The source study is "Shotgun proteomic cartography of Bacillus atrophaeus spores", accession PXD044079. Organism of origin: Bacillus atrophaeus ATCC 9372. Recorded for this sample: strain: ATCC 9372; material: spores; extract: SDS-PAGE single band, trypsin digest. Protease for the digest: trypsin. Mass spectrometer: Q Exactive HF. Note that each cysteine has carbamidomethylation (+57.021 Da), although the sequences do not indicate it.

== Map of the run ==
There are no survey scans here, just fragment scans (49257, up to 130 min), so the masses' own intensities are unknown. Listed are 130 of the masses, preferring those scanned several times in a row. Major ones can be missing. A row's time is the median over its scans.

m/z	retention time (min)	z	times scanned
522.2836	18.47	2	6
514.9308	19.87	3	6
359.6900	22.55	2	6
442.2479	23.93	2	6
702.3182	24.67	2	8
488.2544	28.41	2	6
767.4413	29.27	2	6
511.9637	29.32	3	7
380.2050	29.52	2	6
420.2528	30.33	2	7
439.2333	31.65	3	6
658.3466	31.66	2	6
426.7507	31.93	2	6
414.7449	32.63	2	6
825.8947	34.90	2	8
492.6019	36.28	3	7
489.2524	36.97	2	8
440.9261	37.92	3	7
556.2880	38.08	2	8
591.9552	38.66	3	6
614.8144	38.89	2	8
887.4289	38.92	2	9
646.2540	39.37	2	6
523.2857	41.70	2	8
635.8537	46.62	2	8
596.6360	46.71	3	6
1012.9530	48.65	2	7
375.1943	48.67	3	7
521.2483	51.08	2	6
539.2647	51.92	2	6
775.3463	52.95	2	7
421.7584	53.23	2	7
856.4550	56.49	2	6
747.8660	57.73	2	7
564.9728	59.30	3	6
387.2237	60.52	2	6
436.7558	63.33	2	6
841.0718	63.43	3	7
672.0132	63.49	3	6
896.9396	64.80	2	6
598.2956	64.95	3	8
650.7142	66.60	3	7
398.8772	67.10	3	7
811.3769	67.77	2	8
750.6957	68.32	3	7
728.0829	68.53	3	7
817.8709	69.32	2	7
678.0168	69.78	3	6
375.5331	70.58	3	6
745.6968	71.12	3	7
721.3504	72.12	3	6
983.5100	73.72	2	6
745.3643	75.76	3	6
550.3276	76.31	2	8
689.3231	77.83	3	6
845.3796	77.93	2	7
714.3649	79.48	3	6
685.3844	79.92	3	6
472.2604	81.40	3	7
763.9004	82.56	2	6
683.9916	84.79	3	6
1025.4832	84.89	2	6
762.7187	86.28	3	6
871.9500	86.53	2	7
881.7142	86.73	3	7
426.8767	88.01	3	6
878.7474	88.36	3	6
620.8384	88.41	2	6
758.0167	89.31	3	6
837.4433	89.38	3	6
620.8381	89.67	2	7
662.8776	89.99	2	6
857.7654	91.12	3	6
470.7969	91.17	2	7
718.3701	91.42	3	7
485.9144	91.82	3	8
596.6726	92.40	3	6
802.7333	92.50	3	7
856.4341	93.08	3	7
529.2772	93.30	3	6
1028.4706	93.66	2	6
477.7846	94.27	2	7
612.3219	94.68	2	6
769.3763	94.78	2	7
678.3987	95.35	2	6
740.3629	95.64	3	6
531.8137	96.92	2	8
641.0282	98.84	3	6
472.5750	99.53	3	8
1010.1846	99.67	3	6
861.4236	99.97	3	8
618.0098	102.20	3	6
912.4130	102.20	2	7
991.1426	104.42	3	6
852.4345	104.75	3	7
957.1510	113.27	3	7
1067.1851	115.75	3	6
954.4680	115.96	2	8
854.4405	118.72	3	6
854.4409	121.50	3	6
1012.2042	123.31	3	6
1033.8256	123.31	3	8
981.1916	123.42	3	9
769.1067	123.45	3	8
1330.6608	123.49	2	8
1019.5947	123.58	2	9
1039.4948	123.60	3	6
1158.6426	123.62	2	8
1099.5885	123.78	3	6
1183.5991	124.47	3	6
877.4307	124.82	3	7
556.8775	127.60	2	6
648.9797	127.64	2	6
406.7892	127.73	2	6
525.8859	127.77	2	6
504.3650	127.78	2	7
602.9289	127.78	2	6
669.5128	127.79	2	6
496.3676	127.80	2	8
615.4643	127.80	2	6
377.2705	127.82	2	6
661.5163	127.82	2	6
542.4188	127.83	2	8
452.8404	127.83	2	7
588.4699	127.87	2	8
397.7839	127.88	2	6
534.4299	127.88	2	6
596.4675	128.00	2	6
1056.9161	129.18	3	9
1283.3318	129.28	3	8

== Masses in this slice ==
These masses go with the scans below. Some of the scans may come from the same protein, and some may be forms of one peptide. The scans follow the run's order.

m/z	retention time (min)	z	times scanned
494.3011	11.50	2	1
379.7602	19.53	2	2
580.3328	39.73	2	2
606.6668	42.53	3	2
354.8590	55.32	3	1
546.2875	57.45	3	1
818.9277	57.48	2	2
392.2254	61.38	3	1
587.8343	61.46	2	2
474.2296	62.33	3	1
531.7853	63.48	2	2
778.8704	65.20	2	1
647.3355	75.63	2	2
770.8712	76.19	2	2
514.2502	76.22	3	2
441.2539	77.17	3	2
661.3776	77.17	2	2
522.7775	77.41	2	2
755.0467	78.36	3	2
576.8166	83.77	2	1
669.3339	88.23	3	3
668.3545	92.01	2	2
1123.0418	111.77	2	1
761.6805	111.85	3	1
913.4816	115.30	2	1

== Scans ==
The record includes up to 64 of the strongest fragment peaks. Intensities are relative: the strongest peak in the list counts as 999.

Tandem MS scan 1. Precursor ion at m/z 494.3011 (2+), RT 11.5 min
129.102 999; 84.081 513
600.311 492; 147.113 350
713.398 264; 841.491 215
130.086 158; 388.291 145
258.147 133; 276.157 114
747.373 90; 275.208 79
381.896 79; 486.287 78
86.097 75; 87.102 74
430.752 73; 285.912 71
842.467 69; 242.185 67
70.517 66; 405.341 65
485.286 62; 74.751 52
Match: IRTNDLKK
Match probability: 99%
Interpreted peaks:
147.113,y(1)+
275.208,y(2)+
388.291,y(3)+
485.286,b(4)+
600.311,b(5)+
713.398,b(6)+
841.491,b(7)+
129.102,y(1)-H2O+
130.086,y(1)-NH3+
242.185,internal LK
84.081,Imm-K-NH3
86.097,Imm-L/I

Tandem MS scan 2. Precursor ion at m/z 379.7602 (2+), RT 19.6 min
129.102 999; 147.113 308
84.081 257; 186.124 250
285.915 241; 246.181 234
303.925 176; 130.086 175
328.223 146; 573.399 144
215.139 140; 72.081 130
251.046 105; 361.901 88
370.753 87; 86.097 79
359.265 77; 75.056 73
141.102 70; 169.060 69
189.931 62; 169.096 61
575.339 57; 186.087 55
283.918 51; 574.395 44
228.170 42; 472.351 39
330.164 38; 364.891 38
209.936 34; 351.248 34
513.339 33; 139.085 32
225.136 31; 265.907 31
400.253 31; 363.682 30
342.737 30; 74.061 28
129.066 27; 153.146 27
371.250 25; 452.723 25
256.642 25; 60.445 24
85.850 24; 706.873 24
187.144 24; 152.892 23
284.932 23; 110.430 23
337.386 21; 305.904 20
Match: GKTLIVK
Match probability: 99%
Interpreted peaks:
147.113,y(1)+
246.181,y(2)+
359.265,y(3)+
472.351,y(4)+
573.399,y(5)+
351.248,y(6)++
186.124,b(2)+
400.253,b(4)+
513.339,b(5)+
129.102,y(1)-H2O+
130.086,y(1)-NH3+
228.170,y(2)-H2O+
342.737,y(6)-NH3++
169.096,b(2)-NH3+
370.753,parent-H2O++
371.250,parent-NH3++
328.223,internal TLI
72.081,Imm-V
74.061,Imm-T
84.081,Imm-K-NH3
86.097,Imm-L/I

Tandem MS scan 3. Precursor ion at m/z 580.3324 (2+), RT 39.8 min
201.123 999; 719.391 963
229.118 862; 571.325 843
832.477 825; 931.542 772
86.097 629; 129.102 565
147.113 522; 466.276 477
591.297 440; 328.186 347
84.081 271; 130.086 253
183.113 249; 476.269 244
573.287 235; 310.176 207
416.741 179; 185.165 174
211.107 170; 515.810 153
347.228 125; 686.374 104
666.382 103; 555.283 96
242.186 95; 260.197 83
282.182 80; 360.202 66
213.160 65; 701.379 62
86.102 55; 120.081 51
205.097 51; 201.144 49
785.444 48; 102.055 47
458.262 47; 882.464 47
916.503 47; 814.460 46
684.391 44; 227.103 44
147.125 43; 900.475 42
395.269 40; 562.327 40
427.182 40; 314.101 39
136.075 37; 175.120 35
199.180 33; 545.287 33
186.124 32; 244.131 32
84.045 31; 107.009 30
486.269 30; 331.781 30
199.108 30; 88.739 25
Match: EVVIKDESIK
Match probability: 99%
Interpreted peaks:
147.113,y(1)+
260.197,y(2)+
347.228,y(3)+
476.269,y(4)+
591.297,y(5)+
719.391,y(6)+
360.202,y(6)++
832.477,y(7)+
416.741,y(7)++
931.542,y(8)+
466.276,y(8)++
515.810,y(9)++
229.118,b(2)+
328.186,b(3)+
684.391,b(6)+
129.102,y(1)-H2O+
130.086,y(1)-NH3+
242.186,y(2)-H2O+
458.262,y(4)-H2O+
573.287,y(5)-H2O+
701.379,y(6)-H2O+
814.460,y(7)-H2O+
211.107,b(2)-H2O+
310.176,b(3)-H2O+
666.382,b(6)-H2O+
102.055,a(1)+
201.123,a(2)+
571.325,parent-H2O++
185.165,internal VI-CO
213.160,internal VI
84.045,Imm-E-H2O
84.081,Imm-K-NH3
86.097,Imm-L/I

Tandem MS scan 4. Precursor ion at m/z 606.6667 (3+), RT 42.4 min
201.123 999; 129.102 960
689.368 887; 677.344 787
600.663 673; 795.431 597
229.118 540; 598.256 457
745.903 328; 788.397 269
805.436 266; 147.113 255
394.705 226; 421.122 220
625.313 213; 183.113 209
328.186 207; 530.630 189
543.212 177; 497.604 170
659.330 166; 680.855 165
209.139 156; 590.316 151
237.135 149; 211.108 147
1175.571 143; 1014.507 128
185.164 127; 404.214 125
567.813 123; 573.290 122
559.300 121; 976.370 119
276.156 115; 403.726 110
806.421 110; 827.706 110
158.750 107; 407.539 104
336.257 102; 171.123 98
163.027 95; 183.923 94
Compared with scan 3, the neutral mass is about 658.33 Da heavier. Shared peaks include scan 3's b(2)+, b(3)+ and y(1)+. Moved by the same mass, divided by the ion's charge: scan 3's y(6)++ to 689.368 (y(12)++ here), y(7)++ to 745.903 (y(13)++ here), y(8)++ to 795.431 (y(14)++ here).
Match: EVVIKDESIKSSVQEK
Match probability: 99%
Interpreted peaks:
147.113,y(1)+
276.156,y(2)+
404.214,y(3)+
590.316,y(5)+
677.344,y(6)+
805.436,y(7)+
567.813,y(10)++
625.313,y(11)++
689.368,y(12)++
745.903,y(13)++
497.604,y(13)+++
795.431,y(14)++
530.630,y(14)+++
229.118,b(2)+
328.186,b(3)+
129.102,y(1)-H2O+
573.290,y(5)-NH3+
659.330,y(6)-H2O+
394.705,y(7)-NH3++
559.300,y(10)-NH3++
680.855,y(12)-NH3++
211.108,b(2)-H2O+
201.123,a(2)+
600.663,parent-H2O+++

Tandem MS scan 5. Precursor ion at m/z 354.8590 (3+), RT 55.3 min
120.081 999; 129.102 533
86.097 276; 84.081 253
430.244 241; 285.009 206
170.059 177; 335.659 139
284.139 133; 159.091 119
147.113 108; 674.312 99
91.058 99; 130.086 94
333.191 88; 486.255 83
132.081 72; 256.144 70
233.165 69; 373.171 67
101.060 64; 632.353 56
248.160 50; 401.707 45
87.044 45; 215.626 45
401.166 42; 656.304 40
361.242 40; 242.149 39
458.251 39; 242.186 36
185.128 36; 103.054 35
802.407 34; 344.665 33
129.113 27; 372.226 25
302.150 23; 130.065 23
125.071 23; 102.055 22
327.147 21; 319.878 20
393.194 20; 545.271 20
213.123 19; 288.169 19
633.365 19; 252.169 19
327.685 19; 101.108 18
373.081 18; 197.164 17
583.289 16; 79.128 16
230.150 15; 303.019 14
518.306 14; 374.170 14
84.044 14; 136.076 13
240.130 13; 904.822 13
Match: FLKEDPWK
Match probability: 99%
Interpreted peaks:
147.113,y(1)+
333.191,y(2)+
430.244,y(3)+
215.626,y(3)++
545.271,y(4)+
674.312,y(5)+
802.407,y(6)+
401.707,y(6)++
458.251,y(7)++
129.102,y(1)-H2O+
130.086,y(1)-NH3+
656.304,y(5)-H2O+
393.194,y(6)-NH3++
372.226,b(3)-NH3+
233.165,a(2)+
242.186,internal LK
256.144,internal PW-CO
284.139,internal PW
373.171,internal KED
486.255,internal LKED
84.044,Imm-E-H2O
84.081,Imm-K-NH3
86.097,Imm-L/I
101.108,Imm-K
102.055,Imm-E
120.081,Imm-F
159.091,Imm-W

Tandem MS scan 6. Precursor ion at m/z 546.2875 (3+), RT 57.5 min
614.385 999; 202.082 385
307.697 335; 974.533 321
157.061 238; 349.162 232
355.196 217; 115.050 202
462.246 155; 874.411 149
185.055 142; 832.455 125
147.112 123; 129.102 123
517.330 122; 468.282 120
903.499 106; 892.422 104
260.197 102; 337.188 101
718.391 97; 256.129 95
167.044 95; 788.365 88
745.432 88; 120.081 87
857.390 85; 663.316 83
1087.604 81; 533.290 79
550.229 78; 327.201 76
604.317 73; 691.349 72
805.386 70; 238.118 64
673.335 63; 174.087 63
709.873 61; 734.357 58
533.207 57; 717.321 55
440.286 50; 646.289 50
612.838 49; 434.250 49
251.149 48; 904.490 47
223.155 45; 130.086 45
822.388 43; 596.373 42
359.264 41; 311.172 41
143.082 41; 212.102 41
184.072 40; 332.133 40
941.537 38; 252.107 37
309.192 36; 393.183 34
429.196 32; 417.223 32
Match: SNPNHIAASMPGTVIK
Match probability: 99%
Interpreted peaks:
147.112,y(1)+
260.197,y(2)+
359.264,y(3)+
517.330,y(5)+
614.385,y(6)+
307.697,y(6)++
745.432,y(7)+
832.455,y(8)+
903.499,y(9)+
974.533,y(10)+
1087.604,y(11)+
612.838,y(12)++
718.391,y(14)++
202.082,b(2)+
550.229,b(5)+
663.316,b(6)+
734.357,b(7)+
805.386,b(8)+
892.422,b(9)+
129.102,y(1)-H2O+
130.086,y(1)-NH3+
596.373,y(6)-H2O+
709.873,y(14)-NH3++
184.072,b(2)-H2O+
185.055,b(2)-NH3+
533.207,b(5)-NH3+
646.289,b(6)-NH3+
717.321,b(7)-NH3+
788.365,b(8)-NH3+
874.411,b(9)-H2O+
174.087,a(2)+
143.082,internal AA
212.102,internal NP
223.155,internal HI-CO
238.118,internal PGT-H2O
251.149,internal HI
252.107,internal NH
256.129,internal PGT
349.162,internal PNH
355.196,internal PGTV
462.246,internal PNHI
468.282,internal PGTVI
604.317,internal PNHIAA

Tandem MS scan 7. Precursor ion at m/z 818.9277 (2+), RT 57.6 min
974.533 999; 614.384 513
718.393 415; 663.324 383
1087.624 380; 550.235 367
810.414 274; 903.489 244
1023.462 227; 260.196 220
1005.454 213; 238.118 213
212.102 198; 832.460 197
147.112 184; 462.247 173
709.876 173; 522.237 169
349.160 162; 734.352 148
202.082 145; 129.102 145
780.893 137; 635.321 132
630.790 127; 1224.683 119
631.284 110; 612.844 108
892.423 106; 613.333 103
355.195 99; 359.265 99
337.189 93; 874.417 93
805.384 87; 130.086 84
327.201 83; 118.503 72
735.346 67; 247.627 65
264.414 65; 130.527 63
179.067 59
The same neutral mass as scan 6, in a different charge state and at about the same time. Recurring here: scan 6's y(3)+, y(6)+, y(8)+, y(9)+, y(10)+, y(11)+, y(12)++ and y(14)++.
Match: SNPNHIAASMPGTVIK
Match probability: 99%
Interpreted peaks:
147.112,y(1)+
260.196,y(2)+
359.265,y(3)+
614.384,y(6)+
832.460,y(8)+
903.489,y(9)+
974.533,y(10)+
1087.624,y(11)+
1224.683,y(12)+
612.844,y(12)++
718.393,y(14)++
202.082,b(2)+
550.235,b(5)+
663.324,b(6)+
734.352,b(7)+
805.384,b(8)+
892.423,b(9)+
1023.462,b(10)+
129.102,y(1)-H2O+
130.086,y(1)-NH3+
709.876,y(14)-NH3++
874.417,b(9)-H2O+
1005.454,b(10)-H2O+
630.790,b(13)-H2O++
631.284,b(13)-NH3++
522.237,a(5)+
635.321,a(6)+
810.414,parent-NH3++
212.102,internal NP
349.160,internal PNH
355.195,internal PGTV
462.247,internal PNHI

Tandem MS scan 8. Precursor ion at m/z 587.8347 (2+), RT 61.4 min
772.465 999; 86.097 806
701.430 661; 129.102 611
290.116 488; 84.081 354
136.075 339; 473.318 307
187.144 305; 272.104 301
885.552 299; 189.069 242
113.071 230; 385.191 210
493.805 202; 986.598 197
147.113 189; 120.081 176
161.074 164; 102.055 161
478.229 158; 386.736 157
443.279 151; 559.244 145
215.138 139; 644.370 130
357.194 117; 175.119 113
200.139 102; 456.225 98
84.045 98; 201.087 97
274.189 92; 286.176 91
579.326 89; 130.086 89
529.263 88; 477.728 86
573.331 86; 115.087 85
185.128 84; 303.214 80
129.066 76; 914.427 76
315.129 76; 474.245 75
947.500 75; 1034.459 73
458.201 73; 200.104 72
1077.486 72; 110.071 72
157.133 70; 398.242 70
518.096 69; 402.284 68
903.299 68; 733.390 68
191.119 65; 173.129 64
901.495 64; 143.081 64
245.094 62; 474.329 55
Match: GMTLAIDAVRK
Match probability: 99%
Interpreted peaks:
147.113,y(1)+
303.214,y(2)+
402.284,y(3)+
473.318,y(4)+
701.430,y(6)+
772.465,y(7)+
386.736,y(7)++
885.552,y(8)+
443.279,y(8)++
986.598,y(9)+
493.805,y(9)++
189.069,b(2)+
290.116,b(3)+
129.102,y(1)-H2O+
130.086,y(1)-NH3+
272.104,b(3)-H2O+
385.191,b(4)-H2O+
456.225,b(5)-H2O+
161.074,a(2)+
579.326,parent-NH3++
157.133,internal LA-CO
185.128,internal LA
187.144,internal TL-CO
215.138,internal TL
286.176,internal TLA
84.081,Imm-K-NH3
86.097,Imm-L/I

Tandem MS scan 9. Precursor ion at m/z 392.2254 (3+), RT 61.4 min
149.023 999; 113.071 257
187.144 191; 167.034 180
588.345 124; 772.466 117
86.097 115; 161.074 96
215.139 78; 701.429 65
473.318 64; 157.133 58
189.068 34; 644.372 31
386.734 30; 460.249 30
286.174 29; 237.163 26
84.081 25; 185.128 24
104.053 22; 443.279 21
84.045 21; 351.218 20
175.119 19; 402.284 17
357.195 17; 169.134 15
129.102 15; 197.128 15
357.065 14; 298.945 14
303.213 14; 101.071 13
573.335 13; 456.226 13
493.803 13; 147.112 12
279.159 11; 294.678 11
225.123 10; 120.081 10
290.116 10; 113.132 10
Same neutral mass as scan 8, at another charge and at about the same time. The peaks in common include that scan's y(2)+, y(3)+, y(4)+, y(6)+, y(7)+, y(7)++, y(8)++ and y(9)++.
Match: GMTLAIDAVRK
Match probability: 99%
Interpreted peaks:
147.112,y(1)+
303.213,y(2)+
402.284,y(3)+
473.318,y(4)+
237.163,y(4)++
588.345,y(5)+
294.678,y(5)++
701.429,y(6)+
351.218,y(6)++
772.466,y(7)+
386.734,y(7)++
443.279,y(8)++
493.803,y(9)++
189.068,b(2)+
290.116,b(3)+
129.102,y(1)-H2O+
456.226,b(5)-H2O+
161.074,a(2)+
286.174,internal TLA
84.081,Imm-K-NH3
86.097,Imm-L/I
104.053,Imm-M

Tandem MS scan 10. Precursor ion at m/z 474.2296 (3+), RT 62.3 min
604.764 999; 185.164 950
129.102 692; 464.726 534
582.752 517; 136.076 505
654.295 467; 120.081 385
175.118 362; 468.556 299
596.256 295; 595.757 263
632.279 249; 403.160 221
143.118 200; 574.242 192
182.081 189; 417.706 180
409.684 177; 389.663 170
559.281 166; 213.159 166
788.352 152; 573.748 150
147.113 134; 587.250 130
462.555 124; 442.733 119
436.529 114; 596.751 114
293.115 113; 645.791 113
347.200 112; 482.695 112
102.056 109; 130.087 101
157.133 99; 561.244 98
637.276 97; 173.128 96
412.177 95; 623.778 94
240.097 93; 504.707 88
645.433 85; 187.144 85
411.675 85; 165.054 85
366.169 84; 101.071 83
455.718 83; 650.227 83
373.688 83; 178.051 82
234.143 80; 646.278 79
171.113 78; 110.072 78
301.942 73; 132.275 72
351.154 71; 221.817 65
Match: LVSIGEPQPDATR, carrying a calcium ion in place of two protons (+37.947 Da) at an undetermined site
Match probability: 90%
Interpreted peaks:
175.118,y(1)+
347.200,y(3)+
559.281,y(5)+
504.707,y(9)++
561.244,y(10)++
604.764,y(11)++
654.295,y(12)++
213.159,b(2)+
637.276,b(6)+
595.757,y(11)-H2O++
596.256,y(11)-NH3++
645.791,y(12)-NH3++
185.164,a(2)+
468.556,parent-NH3+++
101.071,Imm-Q

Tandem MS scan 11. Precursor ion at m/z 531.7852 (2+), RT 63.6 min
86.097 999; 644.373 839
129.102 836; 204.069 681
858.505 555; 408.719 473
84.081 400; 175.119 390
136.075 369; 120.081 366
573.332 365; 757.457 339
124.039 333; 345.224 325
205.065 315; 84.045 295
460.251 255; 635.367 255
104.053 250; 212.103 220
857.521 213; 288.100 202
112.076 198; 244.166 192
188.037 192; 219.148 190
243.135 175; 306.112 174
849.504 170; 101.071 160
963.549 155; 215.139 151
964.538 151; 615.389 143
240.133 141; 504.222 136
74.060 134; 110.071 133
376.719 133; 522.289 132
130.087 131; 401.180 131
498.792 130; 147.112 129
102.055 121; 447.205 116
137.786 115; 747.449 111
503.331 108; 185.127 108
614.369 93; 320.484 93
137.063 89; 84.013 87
Match: GM(ox)TLAIDAVR
Match probability: 99%
Interpreted peaks:
175.119,y(1)+
345.224,y(3)+
460.251,y(4)+
573.332,y(5)+
644.373,y(6)+
757.457,y(7)+
858.505,y(8)+
205.065,b(2)+
306.112,b(3)+
288.100,b(3)-H2O+
401.180,b(4)-H2O+
74.060,Imm-T
86.097,Imm-L/I
104.053,Imm-M

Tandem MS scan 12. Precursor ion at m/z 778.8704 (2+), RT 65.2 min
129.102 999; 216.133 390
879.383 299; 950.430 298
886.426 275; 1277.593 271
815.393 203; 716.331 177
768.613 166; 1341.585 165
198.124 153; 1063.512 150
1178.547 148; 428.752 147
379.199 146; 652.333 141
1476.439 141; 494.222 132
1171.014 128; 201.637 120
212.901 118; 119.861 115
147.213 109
Match: SKYDLAYYTSM(ox)AK
Match probability: 99%
Interpreted peaks:
716.331,y(6)+
879.383,y(7)+
950.430,y(8)+
1063.512,y(9)+
1178.547,y(10)+
1341.585,y(11)+
216.133,b(2)+
379.199,b(3)+
494.222,b(4)+
129.102,y(1)-H2O+
652.333,y(6)-CH4SO+
815.393,y(7)-CH4SO+
886.426,y(8)-CH4SO+
198.124,b(2)-H2O+

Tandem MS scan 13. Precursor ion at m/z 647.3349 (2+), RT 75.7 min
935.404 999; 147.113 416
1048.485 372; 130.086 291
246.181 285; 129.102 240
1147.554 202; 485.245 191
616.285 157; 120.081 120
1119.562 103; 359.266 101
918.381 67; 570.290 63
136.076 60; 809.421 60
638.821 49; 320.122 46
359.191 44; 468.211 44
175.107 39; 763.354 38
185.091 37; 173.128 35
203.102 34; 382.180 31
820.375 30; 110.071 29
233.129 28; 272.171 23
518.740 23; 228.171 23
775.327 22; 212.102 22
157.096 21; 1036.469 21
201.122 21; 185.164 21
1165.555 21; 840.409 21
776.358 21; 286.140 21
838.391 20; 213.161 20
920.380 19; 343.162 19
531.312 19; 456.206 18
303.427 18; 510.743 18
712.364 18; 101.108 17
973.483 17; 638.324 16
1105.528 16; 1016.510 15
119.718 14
Match: RVNDMFGDIVK
Match probability: 99%
Interpreted peaks:
147.113,y(1)+
246.181,y(2)+
359.266,y(3)+
531.312,y(5)+
809.421,y(7)+
485.245,b(4)+
616.285,b(5)+
763.354,b(6)+
382.180,b(6)++
820.375,b(7)+
935.404,b(8)+
1048.485,b(9)+
1147.554,b(10)+
129.102,y(1)-H2O+
130.086,y(1)-NH3+
228.171,y(2)-H2O+
510.743,y(9)-H2O++
918.381,b(8)-NH3+
1119.562,a(10)+
638.324,parent-H2O++
638.821,parent-NH3++
185.164,internal IV-CO
213.161,internal IV
286.140,internal GDI
320.122,internal FGD
101.108,Imm-K
120.081,Imm-F

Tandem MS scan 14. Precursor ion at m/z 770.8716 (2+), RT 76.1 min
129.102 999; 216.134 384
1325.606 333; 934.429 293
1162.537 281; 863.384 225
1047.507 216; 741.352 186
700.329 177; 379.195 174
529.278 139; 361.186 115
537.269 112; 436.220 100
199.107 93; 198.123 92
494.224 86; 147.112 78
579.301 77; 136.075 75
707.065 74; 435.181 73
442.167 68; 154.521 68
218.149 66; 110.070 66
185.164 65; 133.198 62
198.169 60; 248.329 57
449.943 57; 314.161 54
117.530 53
Compared with scan 12, this peptide measures about 16.00 Da lighter. Shared peaks include that scan's b(2)+, b(3)+ and b(4)+. Shifted by that mass: that scan's y(6)+ to 700.329, y(7)+ to 863.384, y(8)+ to 934.429, y(9)+ to 1047.507, y(10)+ to 1162.537.
Match: SKYDLAYYTSMAK
Match probability: 99%
Interpreted peaks:
147.112,y(1)+
218.149,y(2)+
436.220,y(4)+
537.269,y(5)+
700.329,y(6)+
863.384,y(7)+
934.429,y(8)+
1047.507,y(9)+
1162.537,y(10)+
1325.606,y(11)+
216.134,b(2)+
379.195,b(3)+
494.224,b(4)+
129.102,y(1)-H2O+
198.123,b(2)-H2O+
199.107,b(2)-NH3+
361.186,b(3)-H2O+
136.075,Imm-Y

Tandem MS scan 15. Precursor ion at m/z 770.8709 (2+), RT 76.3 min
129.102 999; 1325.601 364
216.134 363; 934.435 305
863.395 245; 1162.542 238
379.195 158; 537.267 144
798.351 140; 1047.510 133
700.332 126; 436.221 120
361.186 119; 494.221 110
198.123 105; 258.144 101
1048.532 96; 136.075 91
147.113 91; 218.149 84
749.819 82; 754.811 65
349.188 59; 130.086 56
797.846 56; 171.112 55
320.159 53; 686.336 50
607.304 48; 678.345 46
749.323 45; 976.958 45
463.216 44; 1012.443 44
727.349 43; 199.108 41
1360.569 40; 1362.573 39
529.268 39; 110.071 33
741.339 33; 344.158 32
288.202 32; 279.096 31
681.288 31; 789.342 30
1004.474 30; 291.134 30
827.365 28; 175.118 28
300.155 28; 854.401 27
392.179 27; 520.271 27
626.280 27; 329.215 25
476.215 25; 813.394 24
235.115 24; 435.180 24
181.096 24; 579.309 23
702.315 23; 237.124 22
Same precursor as scan 14 and at about the same time. The peaks in common include that scan's y(4)+, y(5)+, y(6)+, y(7)+, y(8)+, y(9)+, y(10)+ and y(11)+.
Match: SKYDLAYYTSMAK
Match probability: 99%
Interpreted peaks:
147.113,y(1)+
218.149,y(2)+
349.188,y(3)+
436.221,y(4)+
537.267,y(5)+
700.332,y(6)+
863.395,y(7)+
934.435,y(8)+
1047.510,y(9)+
1162.542,y(10)+
1325.601,y(11)+
727.349,y(12)++
216.134,b(2)+
379.195,b(3)+
494.221,b(4)+
607.304,b(5)+
678.345,b(6)+
1004.474,b(8)+
129.102,y(1)-H2O+
130.086,y(1)-NH3+
198.123,b(2)-H2O+
199.108,b(2)-NH3+
361.186,b(3)-H2O+
476.215,b(4)-H2O+
579.309,a(5)+
279.096,internal YD
300.155,internal DLA
392.179,internal YDL
463.216,internal YDLA
520.271,internal KYDL
136.075,Imm-Y

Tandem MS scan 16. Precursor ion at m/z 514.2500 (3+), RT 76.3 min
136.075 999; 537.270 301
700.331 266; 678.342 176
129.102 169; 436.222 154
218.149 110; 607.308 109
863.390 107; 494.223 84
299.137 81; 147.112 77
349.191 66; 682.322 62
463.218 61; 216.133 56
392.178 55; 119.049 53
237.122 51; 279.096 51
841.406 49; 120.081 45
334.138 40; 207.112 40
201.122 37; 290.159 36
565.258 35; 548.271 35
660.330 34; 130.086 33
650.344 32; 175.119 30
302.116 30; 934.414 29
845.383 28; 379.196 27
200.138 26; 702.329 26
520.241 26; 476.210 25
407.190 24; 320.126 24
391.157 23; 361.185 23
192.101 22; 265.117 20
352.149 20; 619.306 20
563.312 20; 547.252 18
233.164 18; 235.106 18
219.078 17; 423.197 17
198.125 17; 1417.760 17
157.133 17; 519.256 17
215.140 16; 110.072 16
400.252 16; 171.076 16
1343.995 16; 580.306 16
Same neutral mass as scan 14, at another charge and at about the same time. Recurring here: that scan's b(3)+, b(4)+, y(1)+, y(2)+, y(4)+, y(5)+, y(6)+ and y(7)+.
Match: SKYDLAYYTSMAK
Match probability: 99%
Interpreted peaks:
147.112,y(1)+
218.149,y(2)+
349.191,y(3)+
436.222,y(4)+
537.270,y(5)+
700.331,y(6)+
863.390,y(7)+
216.133,b(2)+
379.196,b(3)+
494.223,b(4)+
607.308,b(5)+
678.342,b(6)+
841.406,b(7)+
129.102,y(1)-H2O+
130.086,y(1)-NH3+
200.138,y(2)-H2O+
201.122,y(2)-NH3+
519.256,y(5)-H2O+
520.241,y(5)-NH3+
682.322,y(6)-H2O+
845.383,y(7)-H2O+
423.197,y(7)-H2O++
198.125,b(2)-H2O+
361.185,b(3)-H2O+
476.210,b(4)-H2O+
660.330,b(6)-H2O+
650.344,a(6)+
207.112,internal AY-CO
219.078,internal SM
235.106,internal AY
237.122,internal YT-CO
265.117,internal YT
279.096,internal YD
302.116,internal TSM-H2O
320.126,internal TSM
334.138,internal YTS-H2O
352.149,internal YTS
392.178,internal YDL
407.190,internal KYD
463.218,internal YDLA
136.075,Imm-Y

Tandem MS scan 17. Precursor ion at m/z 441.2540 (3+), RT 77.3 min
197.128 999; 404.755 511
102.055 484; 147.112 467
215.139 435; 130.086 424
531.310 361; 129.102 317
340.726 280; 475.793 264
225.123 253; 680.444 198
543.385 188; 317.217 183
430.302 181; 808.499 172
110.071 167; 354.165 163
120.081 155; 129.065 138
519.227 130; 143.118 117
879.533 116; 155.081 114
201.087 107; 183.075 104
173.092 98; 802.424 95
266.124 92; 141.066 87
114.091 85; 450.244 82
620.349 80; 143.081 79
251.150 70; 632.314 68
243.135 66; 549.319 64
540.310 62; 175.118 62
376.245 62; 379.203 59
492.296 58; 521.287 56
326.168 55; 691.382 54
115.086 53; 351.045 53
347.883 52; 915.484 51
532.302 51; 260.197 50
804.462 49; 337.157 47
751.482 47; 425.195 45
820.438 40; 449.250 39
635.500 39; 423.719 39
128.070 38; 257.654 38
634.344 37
Match: ELEAAGAHILGIK
Match probability: 99%
Interpreted peaks:
147.112,y(1)+
260.197,y(2)+
317.217,y(3)+
430.302,y(4)+
543.385,y(5)+
680.444,y(6)+
340.726,y(6)++
751.482,y(7)+
376.245,y(7)++
808.499,y(8)+
404.755,y(8)++
879.533,y(9)+
475.793,y(10)++
540.310,y(11)++
243.135,b(2)+
129.102,y(1)-H2O+
130.086,y(1)-NH3+
531.310,y(11)-H2O++
225.123,b(2)-H2O+
354.165,b(3)-H2O+
102.055,a(1)+
215.139,a(2)+
115.086,internal AA-CO
129.065,internal AG
143.081,internal AA
173.092,internal EA-CO
183.075,internal EA-H2O
201.087,internal EA
251.150,internal HI
266.124,internal GAH
110.071,Imm-H

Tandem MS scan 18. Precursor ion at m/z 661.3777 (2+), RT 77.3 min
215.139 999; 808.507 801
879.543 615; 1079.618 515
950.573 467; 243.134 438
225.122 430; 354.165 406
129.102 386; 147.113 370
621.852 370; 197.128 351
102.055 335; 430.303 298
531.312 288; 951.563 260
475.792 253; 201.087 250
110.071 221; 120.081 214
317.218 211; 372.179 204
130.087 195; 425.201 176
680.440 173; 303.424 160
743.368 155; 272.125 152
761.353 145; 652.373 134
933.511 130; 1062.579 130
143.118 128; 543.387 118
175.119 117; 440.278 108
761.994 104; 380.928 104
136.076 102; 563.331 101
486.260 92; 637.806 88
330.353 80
The same neutral mass as scan 17, at another charge and at about the same time. The peaks in common include scan 17's y(1)+, y(3)+, y(4)+, y(5)+, y(6)+, y(8)+, y(9)+ and y(10)++.
Match: ELEAAGAHILGIK
Match probability: 99%
Interpreted peaks:
147.113,y(1)+
317.218,y(3)+
430.303,y(4)+
543.387,y(5)+
680.440,y(6)+
808.507,y(8)+
879.543,y(9)+
440.278,y(9)++
950.573,y(10)+
475.792,y(10)++
1079.618,y(11)+
243.134,b(2)+
372.179,b(3)+
129.102,y(1)-H2O+
130.087,y(1)-NH3+
531.312,y(11)-H2O++
225.122,b(2)-H2O+
354.165,b(3)-H2O+
425.201,b(4)-H2O+
761.353,b(8)-H2O+
102.055,a(1)+
215.139,a(2)+
652.373,parent-H2O++
201.087,internal EA
272.125,internal EAA
110.071,Imm-H

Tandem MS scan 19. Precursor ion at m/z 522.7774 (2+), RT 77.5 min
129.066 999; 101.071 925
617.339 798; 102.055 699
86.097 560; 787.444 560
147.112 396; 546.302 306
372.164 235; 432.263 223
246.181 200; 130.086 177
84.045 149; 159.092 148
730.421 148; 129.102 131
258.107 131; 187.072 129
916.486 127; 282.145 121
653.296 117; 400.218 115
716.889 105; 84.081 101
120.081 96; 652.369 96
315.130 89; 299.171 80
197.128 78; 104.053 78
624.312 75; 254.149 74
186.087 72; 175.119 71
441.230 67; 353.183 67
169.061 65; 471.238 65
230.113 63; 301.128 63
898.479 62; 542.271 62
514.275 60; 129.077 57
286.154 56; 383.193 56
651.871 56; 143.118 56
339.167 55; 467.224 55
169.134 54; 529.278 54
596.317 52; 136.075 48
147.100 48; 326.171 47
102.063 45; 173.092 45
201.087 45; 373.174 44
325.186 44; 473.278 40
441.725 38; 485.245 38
Match: GAEGLANWVK
Match probability: 99%
Interpreted peaks:
147.112,y(1)+
246.181,y(2)+
432.263,y(3)+
546.302,y(4)+
617.339,y(5)+
730.421,y(6)+
787.444,y(7)+
916.486,y(8)+
129.066,b(2)+
258.107,b(3)+
315.130,b(4)+
129.102,y(1)-H2O+
130.086,y(1)-NH3+
529.278,y(4)-NH3+
898.479,y(8)-H2O+
101.071,a(2)+
230.113,a(3)+
169.061,internal EG-H2O
173.092,internal AE-CO
186.087,internal AN
187.072,internal EG
201.087,internal AE
286.154,internal WV
299.171,internal LAN
301.128,internal NW
372.164,internal ANW
84.045,Imm-E-H2O
84.081,Imm-K-NH3
86.097,Imm-L/I
102.055,Imm-E
159.092,Imm-W

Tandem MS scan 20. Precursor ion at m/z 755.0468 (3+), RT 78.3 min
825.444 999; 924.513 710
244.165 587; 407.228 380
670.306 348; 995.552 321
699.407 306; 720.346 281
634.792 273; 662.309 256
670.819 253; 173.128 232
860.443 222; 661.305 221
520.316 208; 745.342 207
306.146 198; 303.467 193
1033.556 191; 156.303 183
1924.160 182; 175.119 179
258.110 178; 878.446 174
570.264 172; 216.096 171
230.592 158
Match: EKHGTEITDQEAVAYALYPK
Match probability: 90%
Interpreted peaks:
244.165,y(2)+
407.228,y(3)+
520.316,y(4)+
825.444,y(7)+
924.513,y(8)+
995.552,y(9)+
570.264,b(10)++
634.792,b(11)++
670.306,b(12)++
878.446,b(8)-H2O+
661.305,b(12)-H2O++
306.146,internal AYA

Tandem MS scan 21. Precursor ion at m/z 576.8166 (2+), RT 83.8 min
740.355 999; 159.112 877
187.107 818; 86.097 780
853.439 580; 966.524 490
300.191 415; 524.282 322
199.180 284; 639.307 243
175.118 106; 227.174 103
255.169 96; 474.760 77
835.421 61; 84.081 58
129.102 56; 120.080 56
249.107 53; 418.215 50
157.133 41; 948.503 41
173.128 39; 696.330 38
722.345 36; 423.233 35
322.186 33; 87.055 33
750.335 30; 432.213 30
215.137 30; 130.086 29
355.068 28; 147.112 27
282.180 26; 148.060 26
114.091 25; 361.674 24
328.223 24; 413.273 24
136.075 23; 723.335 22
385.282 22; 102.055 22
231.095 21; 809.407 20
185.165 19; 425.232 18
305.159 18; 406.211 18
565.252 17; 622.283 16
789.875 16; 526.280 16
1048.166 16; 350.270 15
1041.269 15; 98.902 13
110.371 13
Match: SVLLTDTTFR
Match probability: 99%
Interpreted peaks:
175.118,y(1)+
322.186,y(2)+
423.233,y(3)+
524.282,y(4)+
639.307,y(5)+
740.355,y(6)+
853.439,y(7)+
966.524,y(8)+
187.107,b(2)+
300.191,b(3)+
413.273,b(4)+
305.159,y(2)-NH3+
406.211,y(3)-NH3+
622.283,y(5)-NH3+
722.345,y(6)-H2O+
723.335,y(6)-NH3+
361.674,y(6)-H2O++
835.421,y(7)-H2O+
418.215,y(7)-H2O++
948.503,y(8)-H2O+
474.760,y(8)-H2O++
282.180,b(3)-H2O+
159.112,a(2)+
385.282,a(4)+
199.180,internal LL-CO
215.137,internal LT
227.174,internal LL
328.223,internal LLT
86.097,Imm-L/I
120.080,Imm-F

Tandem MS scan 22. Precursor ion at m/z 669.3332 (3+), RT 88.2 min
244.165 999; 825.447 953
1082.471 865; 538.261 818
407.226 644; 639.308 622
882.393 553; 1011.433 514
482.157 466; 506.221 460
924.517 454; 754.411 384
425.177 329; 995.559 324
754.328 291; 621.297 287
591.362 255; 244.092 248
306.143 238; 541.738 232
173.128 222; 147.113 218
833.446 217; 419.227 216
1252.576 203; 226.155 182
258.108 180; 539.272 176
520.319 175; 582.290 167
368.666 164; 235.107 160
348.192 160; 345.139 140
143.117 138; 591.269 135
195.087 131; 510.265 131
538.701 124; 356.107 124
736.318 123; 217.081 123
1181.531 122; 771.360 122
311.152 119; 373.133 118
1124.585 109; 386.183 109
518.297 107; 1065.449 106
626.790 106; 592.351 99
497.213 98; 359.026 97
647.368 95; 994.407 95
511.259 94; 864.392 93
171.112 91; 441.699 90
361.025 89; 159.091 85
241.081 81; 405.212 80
Compared with scan 20, the neutral mass is about 257.14 Da lighter. Shared peaks include that scan's y(2)+, y(3)+, y(7)+, y(8)+ and y(9)+. Moved by the same mass, divided by the ion's charge: scan 20's b(10)++ to 441.699 (b(8)++ here), b(11)++ to 506.221 (b(9)++ here), b(12)++ to 541.738 (b(10)++ here).
Match: HGTEITDQEAVAYALYPK
Match probability: 99%
Interpreted peaks:
147.113,y(1)+
244.165,y(2)+
407.226,y(3)+
754.411,y(6)+
825.447,y(7)+
924.517,y(8)+
995.559,y(9)+
1124.585,y(10)+
195.087,b(2)+
425.177,b(4)+
538.261,b(5)+
639.308,b(6)+
754.328,b(7)+
882.393,b(8)+
441.699,b(8)++
1011.433,b(9)+
506.221,b(9)++
1082.471,b(10)+
541.738,b(10)++
1181.531,b(11)+
591.269,b(11)++
1252.576,b(12)+
626.790,b(12)++
226.155,y(2)-H2O+
621.297,b(6)-H2O+
311.152,b(6)-H2O++
736.318,b(7)-H2O+
368.666,b(7)-H2O++
994.407,b(9)-NH3+
497.213,b(9)-H2O++
1065.449,b(10)-NH3+
510.265,a(5)+
143.117,internal AV-CO
171.112,internal AV
217.081,internal TD
235.107,internal AY
244.092,internal DQ
258.108,internal QE
306.143,internal AYA
345.139,internal TDQ
348.192,internal YAL
373.133,internal DQE
405.212,internal AVAY
419.227,internal AYAL

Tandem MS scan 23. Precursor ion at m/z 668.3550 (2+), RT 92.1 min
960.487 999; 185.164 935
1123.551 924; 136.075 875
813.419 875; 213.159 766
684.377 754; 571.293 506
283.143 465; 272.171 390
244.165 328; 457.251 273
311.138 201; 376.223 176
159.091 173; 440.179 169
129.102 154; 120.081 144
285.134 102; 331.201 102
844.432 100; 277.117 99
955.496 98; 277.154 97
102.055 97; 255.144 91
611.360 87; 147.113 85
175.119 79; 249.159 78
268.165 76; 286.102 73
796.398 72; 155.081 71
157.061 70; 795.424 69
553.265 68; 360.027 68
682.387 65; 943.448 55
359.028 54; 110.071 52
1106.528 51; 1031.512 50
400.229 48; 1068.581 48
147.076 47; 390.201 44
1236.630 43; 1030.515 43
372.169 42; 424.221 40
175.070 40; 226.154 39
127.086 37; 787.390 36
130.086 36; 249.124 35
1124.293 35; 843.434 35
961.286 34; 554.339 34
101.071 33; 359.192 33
Match: VLYFELNGQPR
Match probability: 99%
Interpreted peaks:
175.119,y(1)+
272.171,y(2)+
400.229,y(3)+
457.251,y(4)+
571.293,y(5)+
684.377,y(6)+
813.419,y(7)+
960.487,y(8)+
1123.551,y(9)+
1236.630,y(10)+
213.159,b(2)+
376.223,b(3)+
255.144,y(2)-NH3+
796.398,y(7)-NH3+
1106.528,y(9)-NH3+
185.164,a(2)+
249.124,internal FE-CO
249.159,internal LY-CO
277.117,internal FE
277.154,internal LY
283.143,internal YF-CO
311.138,internal YF
390.201,internal FEL
424.221,internal LYF
440.179,internal YFE
553.265,internal LYFE
101.071,Imm-Q
102.055,Imm-E
120.081,Imm-F
136.075,Imm-Y

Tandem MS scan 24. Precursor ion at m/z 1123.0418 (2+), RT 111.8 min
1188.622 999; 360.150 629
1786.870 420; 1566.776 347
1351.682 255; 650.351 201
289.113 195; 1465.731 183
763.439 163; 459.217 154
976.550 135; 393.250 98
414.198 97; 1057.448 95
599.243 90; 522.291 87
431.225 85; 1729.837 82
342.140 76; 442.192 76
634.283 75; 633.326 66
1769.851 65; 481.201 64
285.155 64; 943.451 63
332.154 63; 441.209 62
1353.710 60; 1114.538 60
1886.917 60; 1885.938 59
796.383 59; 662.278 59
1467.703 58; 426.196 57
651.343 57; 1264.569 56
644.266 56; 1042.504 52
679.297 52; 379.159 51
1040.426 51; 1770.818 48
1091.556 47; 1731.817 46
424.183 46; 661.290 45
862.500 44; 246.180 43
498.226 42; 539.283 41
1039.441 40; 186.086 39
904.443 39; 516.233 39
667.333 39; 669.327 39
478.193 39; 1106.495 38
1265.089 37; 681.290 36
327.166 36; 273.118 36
Match: SSNAVGYTNYPDNVIQEFVK
Match probability: 99%
Interpreted peaks:
246.180,y(2)+
393.250,y(3)+
522.291,y(4)+
650.351,y(5)+
763.439,y(6)+
862.500,y(7)+
976.550,y(8)+
1091.556,y(9)+
1188.622,y(10)+
1351.682,y(11)+
1465.731,y(12)+
1566.776,y(13)+
1729.837,y(14)+
1786.870,y(15)+
1885.938,y(16)+
289.113,b(3)+
360.150,b(4)+
459.217,b(5)+
516.233,b(6)+
679.297,b(7)+
1057.448,b(10)+
633.326,y(5)-NH3+
667.333,y(11)-H2O++
1769.851,y(15)-NH3+
342.140,b(4)-H2O+
441.209,b(5)-H2O+
442.192,b(5)-NH3+
498.226,b(6)-H2O+
661.290,b(7)-H2O+
662.278,b(7)-NH3+
1039.441,b(10)-H2O+
1040.426,b(10)-NH3+
332.154,a(4)+
431.225,a(5)+
1114.538,parent-NH3++
186.086,internal NA
273.118,internal SNA
285.155,internal NAV
379.159,internal YTN
426.196,internal PDNV
539.283,internal PDNVI

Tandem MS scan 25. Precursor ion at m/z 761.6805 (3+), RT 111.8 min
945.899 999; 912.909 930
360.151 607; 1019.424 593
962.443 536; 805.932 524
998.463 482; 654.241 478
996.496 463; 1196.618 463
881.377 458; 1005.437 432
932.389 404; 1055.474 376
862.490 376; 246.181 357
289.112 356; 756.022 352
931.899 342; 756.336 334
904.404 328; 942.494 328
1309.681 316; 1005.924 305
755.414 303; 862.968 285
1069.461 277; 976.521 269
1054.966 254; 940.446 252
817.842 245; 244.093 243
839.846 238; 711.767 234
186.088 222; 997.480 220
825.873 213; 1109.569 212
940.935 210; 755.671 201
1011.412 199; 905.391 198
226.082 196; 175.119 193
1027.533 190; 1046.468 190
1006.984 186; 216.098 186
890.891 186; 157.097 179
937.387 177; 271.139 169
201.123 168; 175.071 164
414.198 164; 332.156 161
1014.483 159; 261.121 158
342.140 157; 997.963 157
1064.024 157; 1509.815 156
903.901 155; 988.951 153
Match: unknown

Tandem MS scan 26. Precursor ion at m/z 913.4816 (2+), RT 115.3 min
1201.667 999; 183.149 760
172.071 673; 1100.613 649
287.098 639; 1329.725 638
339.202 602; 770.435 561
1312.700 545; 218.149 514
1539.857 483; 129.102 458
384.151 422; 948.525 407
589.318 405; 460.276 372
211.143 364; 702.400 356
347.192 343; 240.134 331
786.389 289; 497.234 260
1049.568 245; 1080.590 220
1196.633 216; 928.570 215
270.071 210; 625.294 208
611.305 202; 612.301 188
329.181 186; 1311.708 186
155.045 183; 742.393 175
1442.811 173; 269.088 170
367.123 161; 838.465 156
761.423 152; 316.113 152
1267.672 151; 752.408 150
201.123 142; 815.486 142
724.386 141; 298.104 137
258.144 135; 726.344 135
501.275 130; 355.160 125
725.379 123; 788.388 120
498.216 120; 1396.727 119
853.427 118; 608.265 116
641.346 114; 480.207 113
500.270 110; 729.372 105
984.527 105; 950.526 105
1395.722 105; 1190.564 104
Match: NGDPIQTGDLLLEIEKA
Match probability: 99%
Interpreted peaks:
218.149,y(2)+
347.192,y(3)+
460.276,y(4)+
589.318,y(5)+
702.400,y(6)+
815.486,y(7)+
928.570,y(8)+
1100.613,y(10)+
1201.667,y(11)+
1329.725,y(12)+
1442.811,y(13)+
1539.857,y(14)+
770.435,y(14)++
172.071,b(2)+
287.098,b(3)+
384.151,b(4)+
497.234,b(5)+
625.294,b(6)+
726.344,b(7)+
201.123,y(2)-NH3+
329.181,y(3)-H2O+
1311.708,y(12)-H2O+
1312.700,y(12)-NH3+
761.423,y(14)-H2O++
155.045,b(2)-NH3+
269.088,b(3)-H2O+
270.071,b(3)-NH3+
367.123,b(4)-NH3+
480.207,b(5)-NH3+
608.265,b(6)-NH3+
183.149,internal PI-CO
211.143,internal PI
240.134,internal EK-H2O
258.144,internal EK
339.202,internal PIQ
500.270,internal EIEK
612.301,internal PIQTGD

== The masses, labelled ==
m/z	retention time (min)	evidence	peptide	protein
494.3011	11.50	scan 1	IRTNDLKK	Pyruvate carboxylase (A0ABM5LVT0)
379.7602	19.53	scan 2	GKTLIVK	Pyruvate carboxylase (A0ABM5LVT0)
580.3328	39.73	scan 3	EVVIKDESIK	Pyruvate carboxylase (A0ABM5LVT0)
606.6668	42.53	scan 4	EVVIKDESIKSSVQEK	Pyruvate carboxylase (A0ABM5LVT0)
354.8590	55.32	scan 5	FLKEDPWK	Pyruvate carboxylase (A0ABM5LVT0)
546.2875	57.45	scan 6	SNPNHIAASMPGTVIK	Pyruvate carboxylase (A0ABM5LVT0)
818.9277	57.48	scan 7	SNPNHIAASMPGTVIK	Pyruvate carboxylase (A0ABM5LVT0)
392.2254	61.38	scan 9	GMTLAIDAVRK	Pyruvate carboxylase (A0ABM5LVT0)
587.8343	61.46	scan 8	GMTLAIDAVRK	Pyruvate carboxylase (A0ABM5LVT0)
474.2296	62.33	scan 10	LVSIGEPQPDATR, carrying a calcium ion in place of two protons (+37.947 Da) at an undetermined site	Pyruvate carboxylase (A0ABM5LVT0)
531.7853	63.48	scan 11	GM(ox)TLAIDAVR	Pyruvate carboxylase (A0ABM5LVT0)
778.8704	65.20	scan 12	SKYDLAYYTSM(ox)AK	Pyruvate carboxylase (A0ABM5LVT0)
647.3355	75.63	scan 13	RVNDMFGDIVK	Pyruvate carboxylase (A0ABM5LVT0)
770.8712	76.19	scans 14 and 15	SKYDLAYYTSMAK	Pyruvate carboxylase (A0ABM5LVT0)
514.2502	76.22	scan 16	SKYDLAYYTSMAK	Pyruvate carboxylase (A0ABM5LVT0)
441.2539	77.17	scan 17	ELEAAGAHILGIK	Pyruvate carboxylase (A0ABM5LVT0)
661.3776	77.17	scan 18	ELEAAGAHILGIK	Pyruvate carboxylase (A0ABM5LVT0)
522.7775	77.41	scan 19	GAEGLANWVK	Pyruvate carboxylase (A0ABM5LVT0)
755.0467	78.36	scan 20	EKHGTEITDQEAVAYALYPK	Pyruvate carboxylase (A0ABM5LVT0)
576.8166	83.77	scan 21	SVLLTDTTFR	Pyruvate carboxylase (A0ABM5LVT0)
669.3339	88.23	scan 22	HGTEITDQEAVAYALYPK	Pyruvate carboxylase (A0ABM5LVT0)
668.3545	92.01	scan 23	VLYFELNGQPR	Pyruvate carboxylase (A0ABM5LVT0)
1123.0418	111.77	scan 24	SSNAVGYTNYPDNVIQEFVK	Pyruvate carboxylase (A0ABM5LVT0)
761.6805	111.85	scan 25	unknown	-
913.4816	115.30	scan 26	NGDPIQTGDLLLEIEKA	Pyruvate carboxylase (A0ABM5LVT0)

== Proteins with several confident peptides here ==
- Scans 1, 2, 3, 4, 5, 6, 7, 8, 9, 10, 11, 12, 13, 14, 15, 16, 17, 18, 19, 20, 21, 22, 23, 24 and 26: 19 peptides of Pyruvate carboxylase (BATR1942_05205, A0ABM5LVT0). These scans cover residues 521-530, 534-543, 554-561, 590-597, 617-636, 657-667, 688-713, 865-875, 965-984, 1024-1070, 1076-1091 and 1133-1149 of its 1149 residues.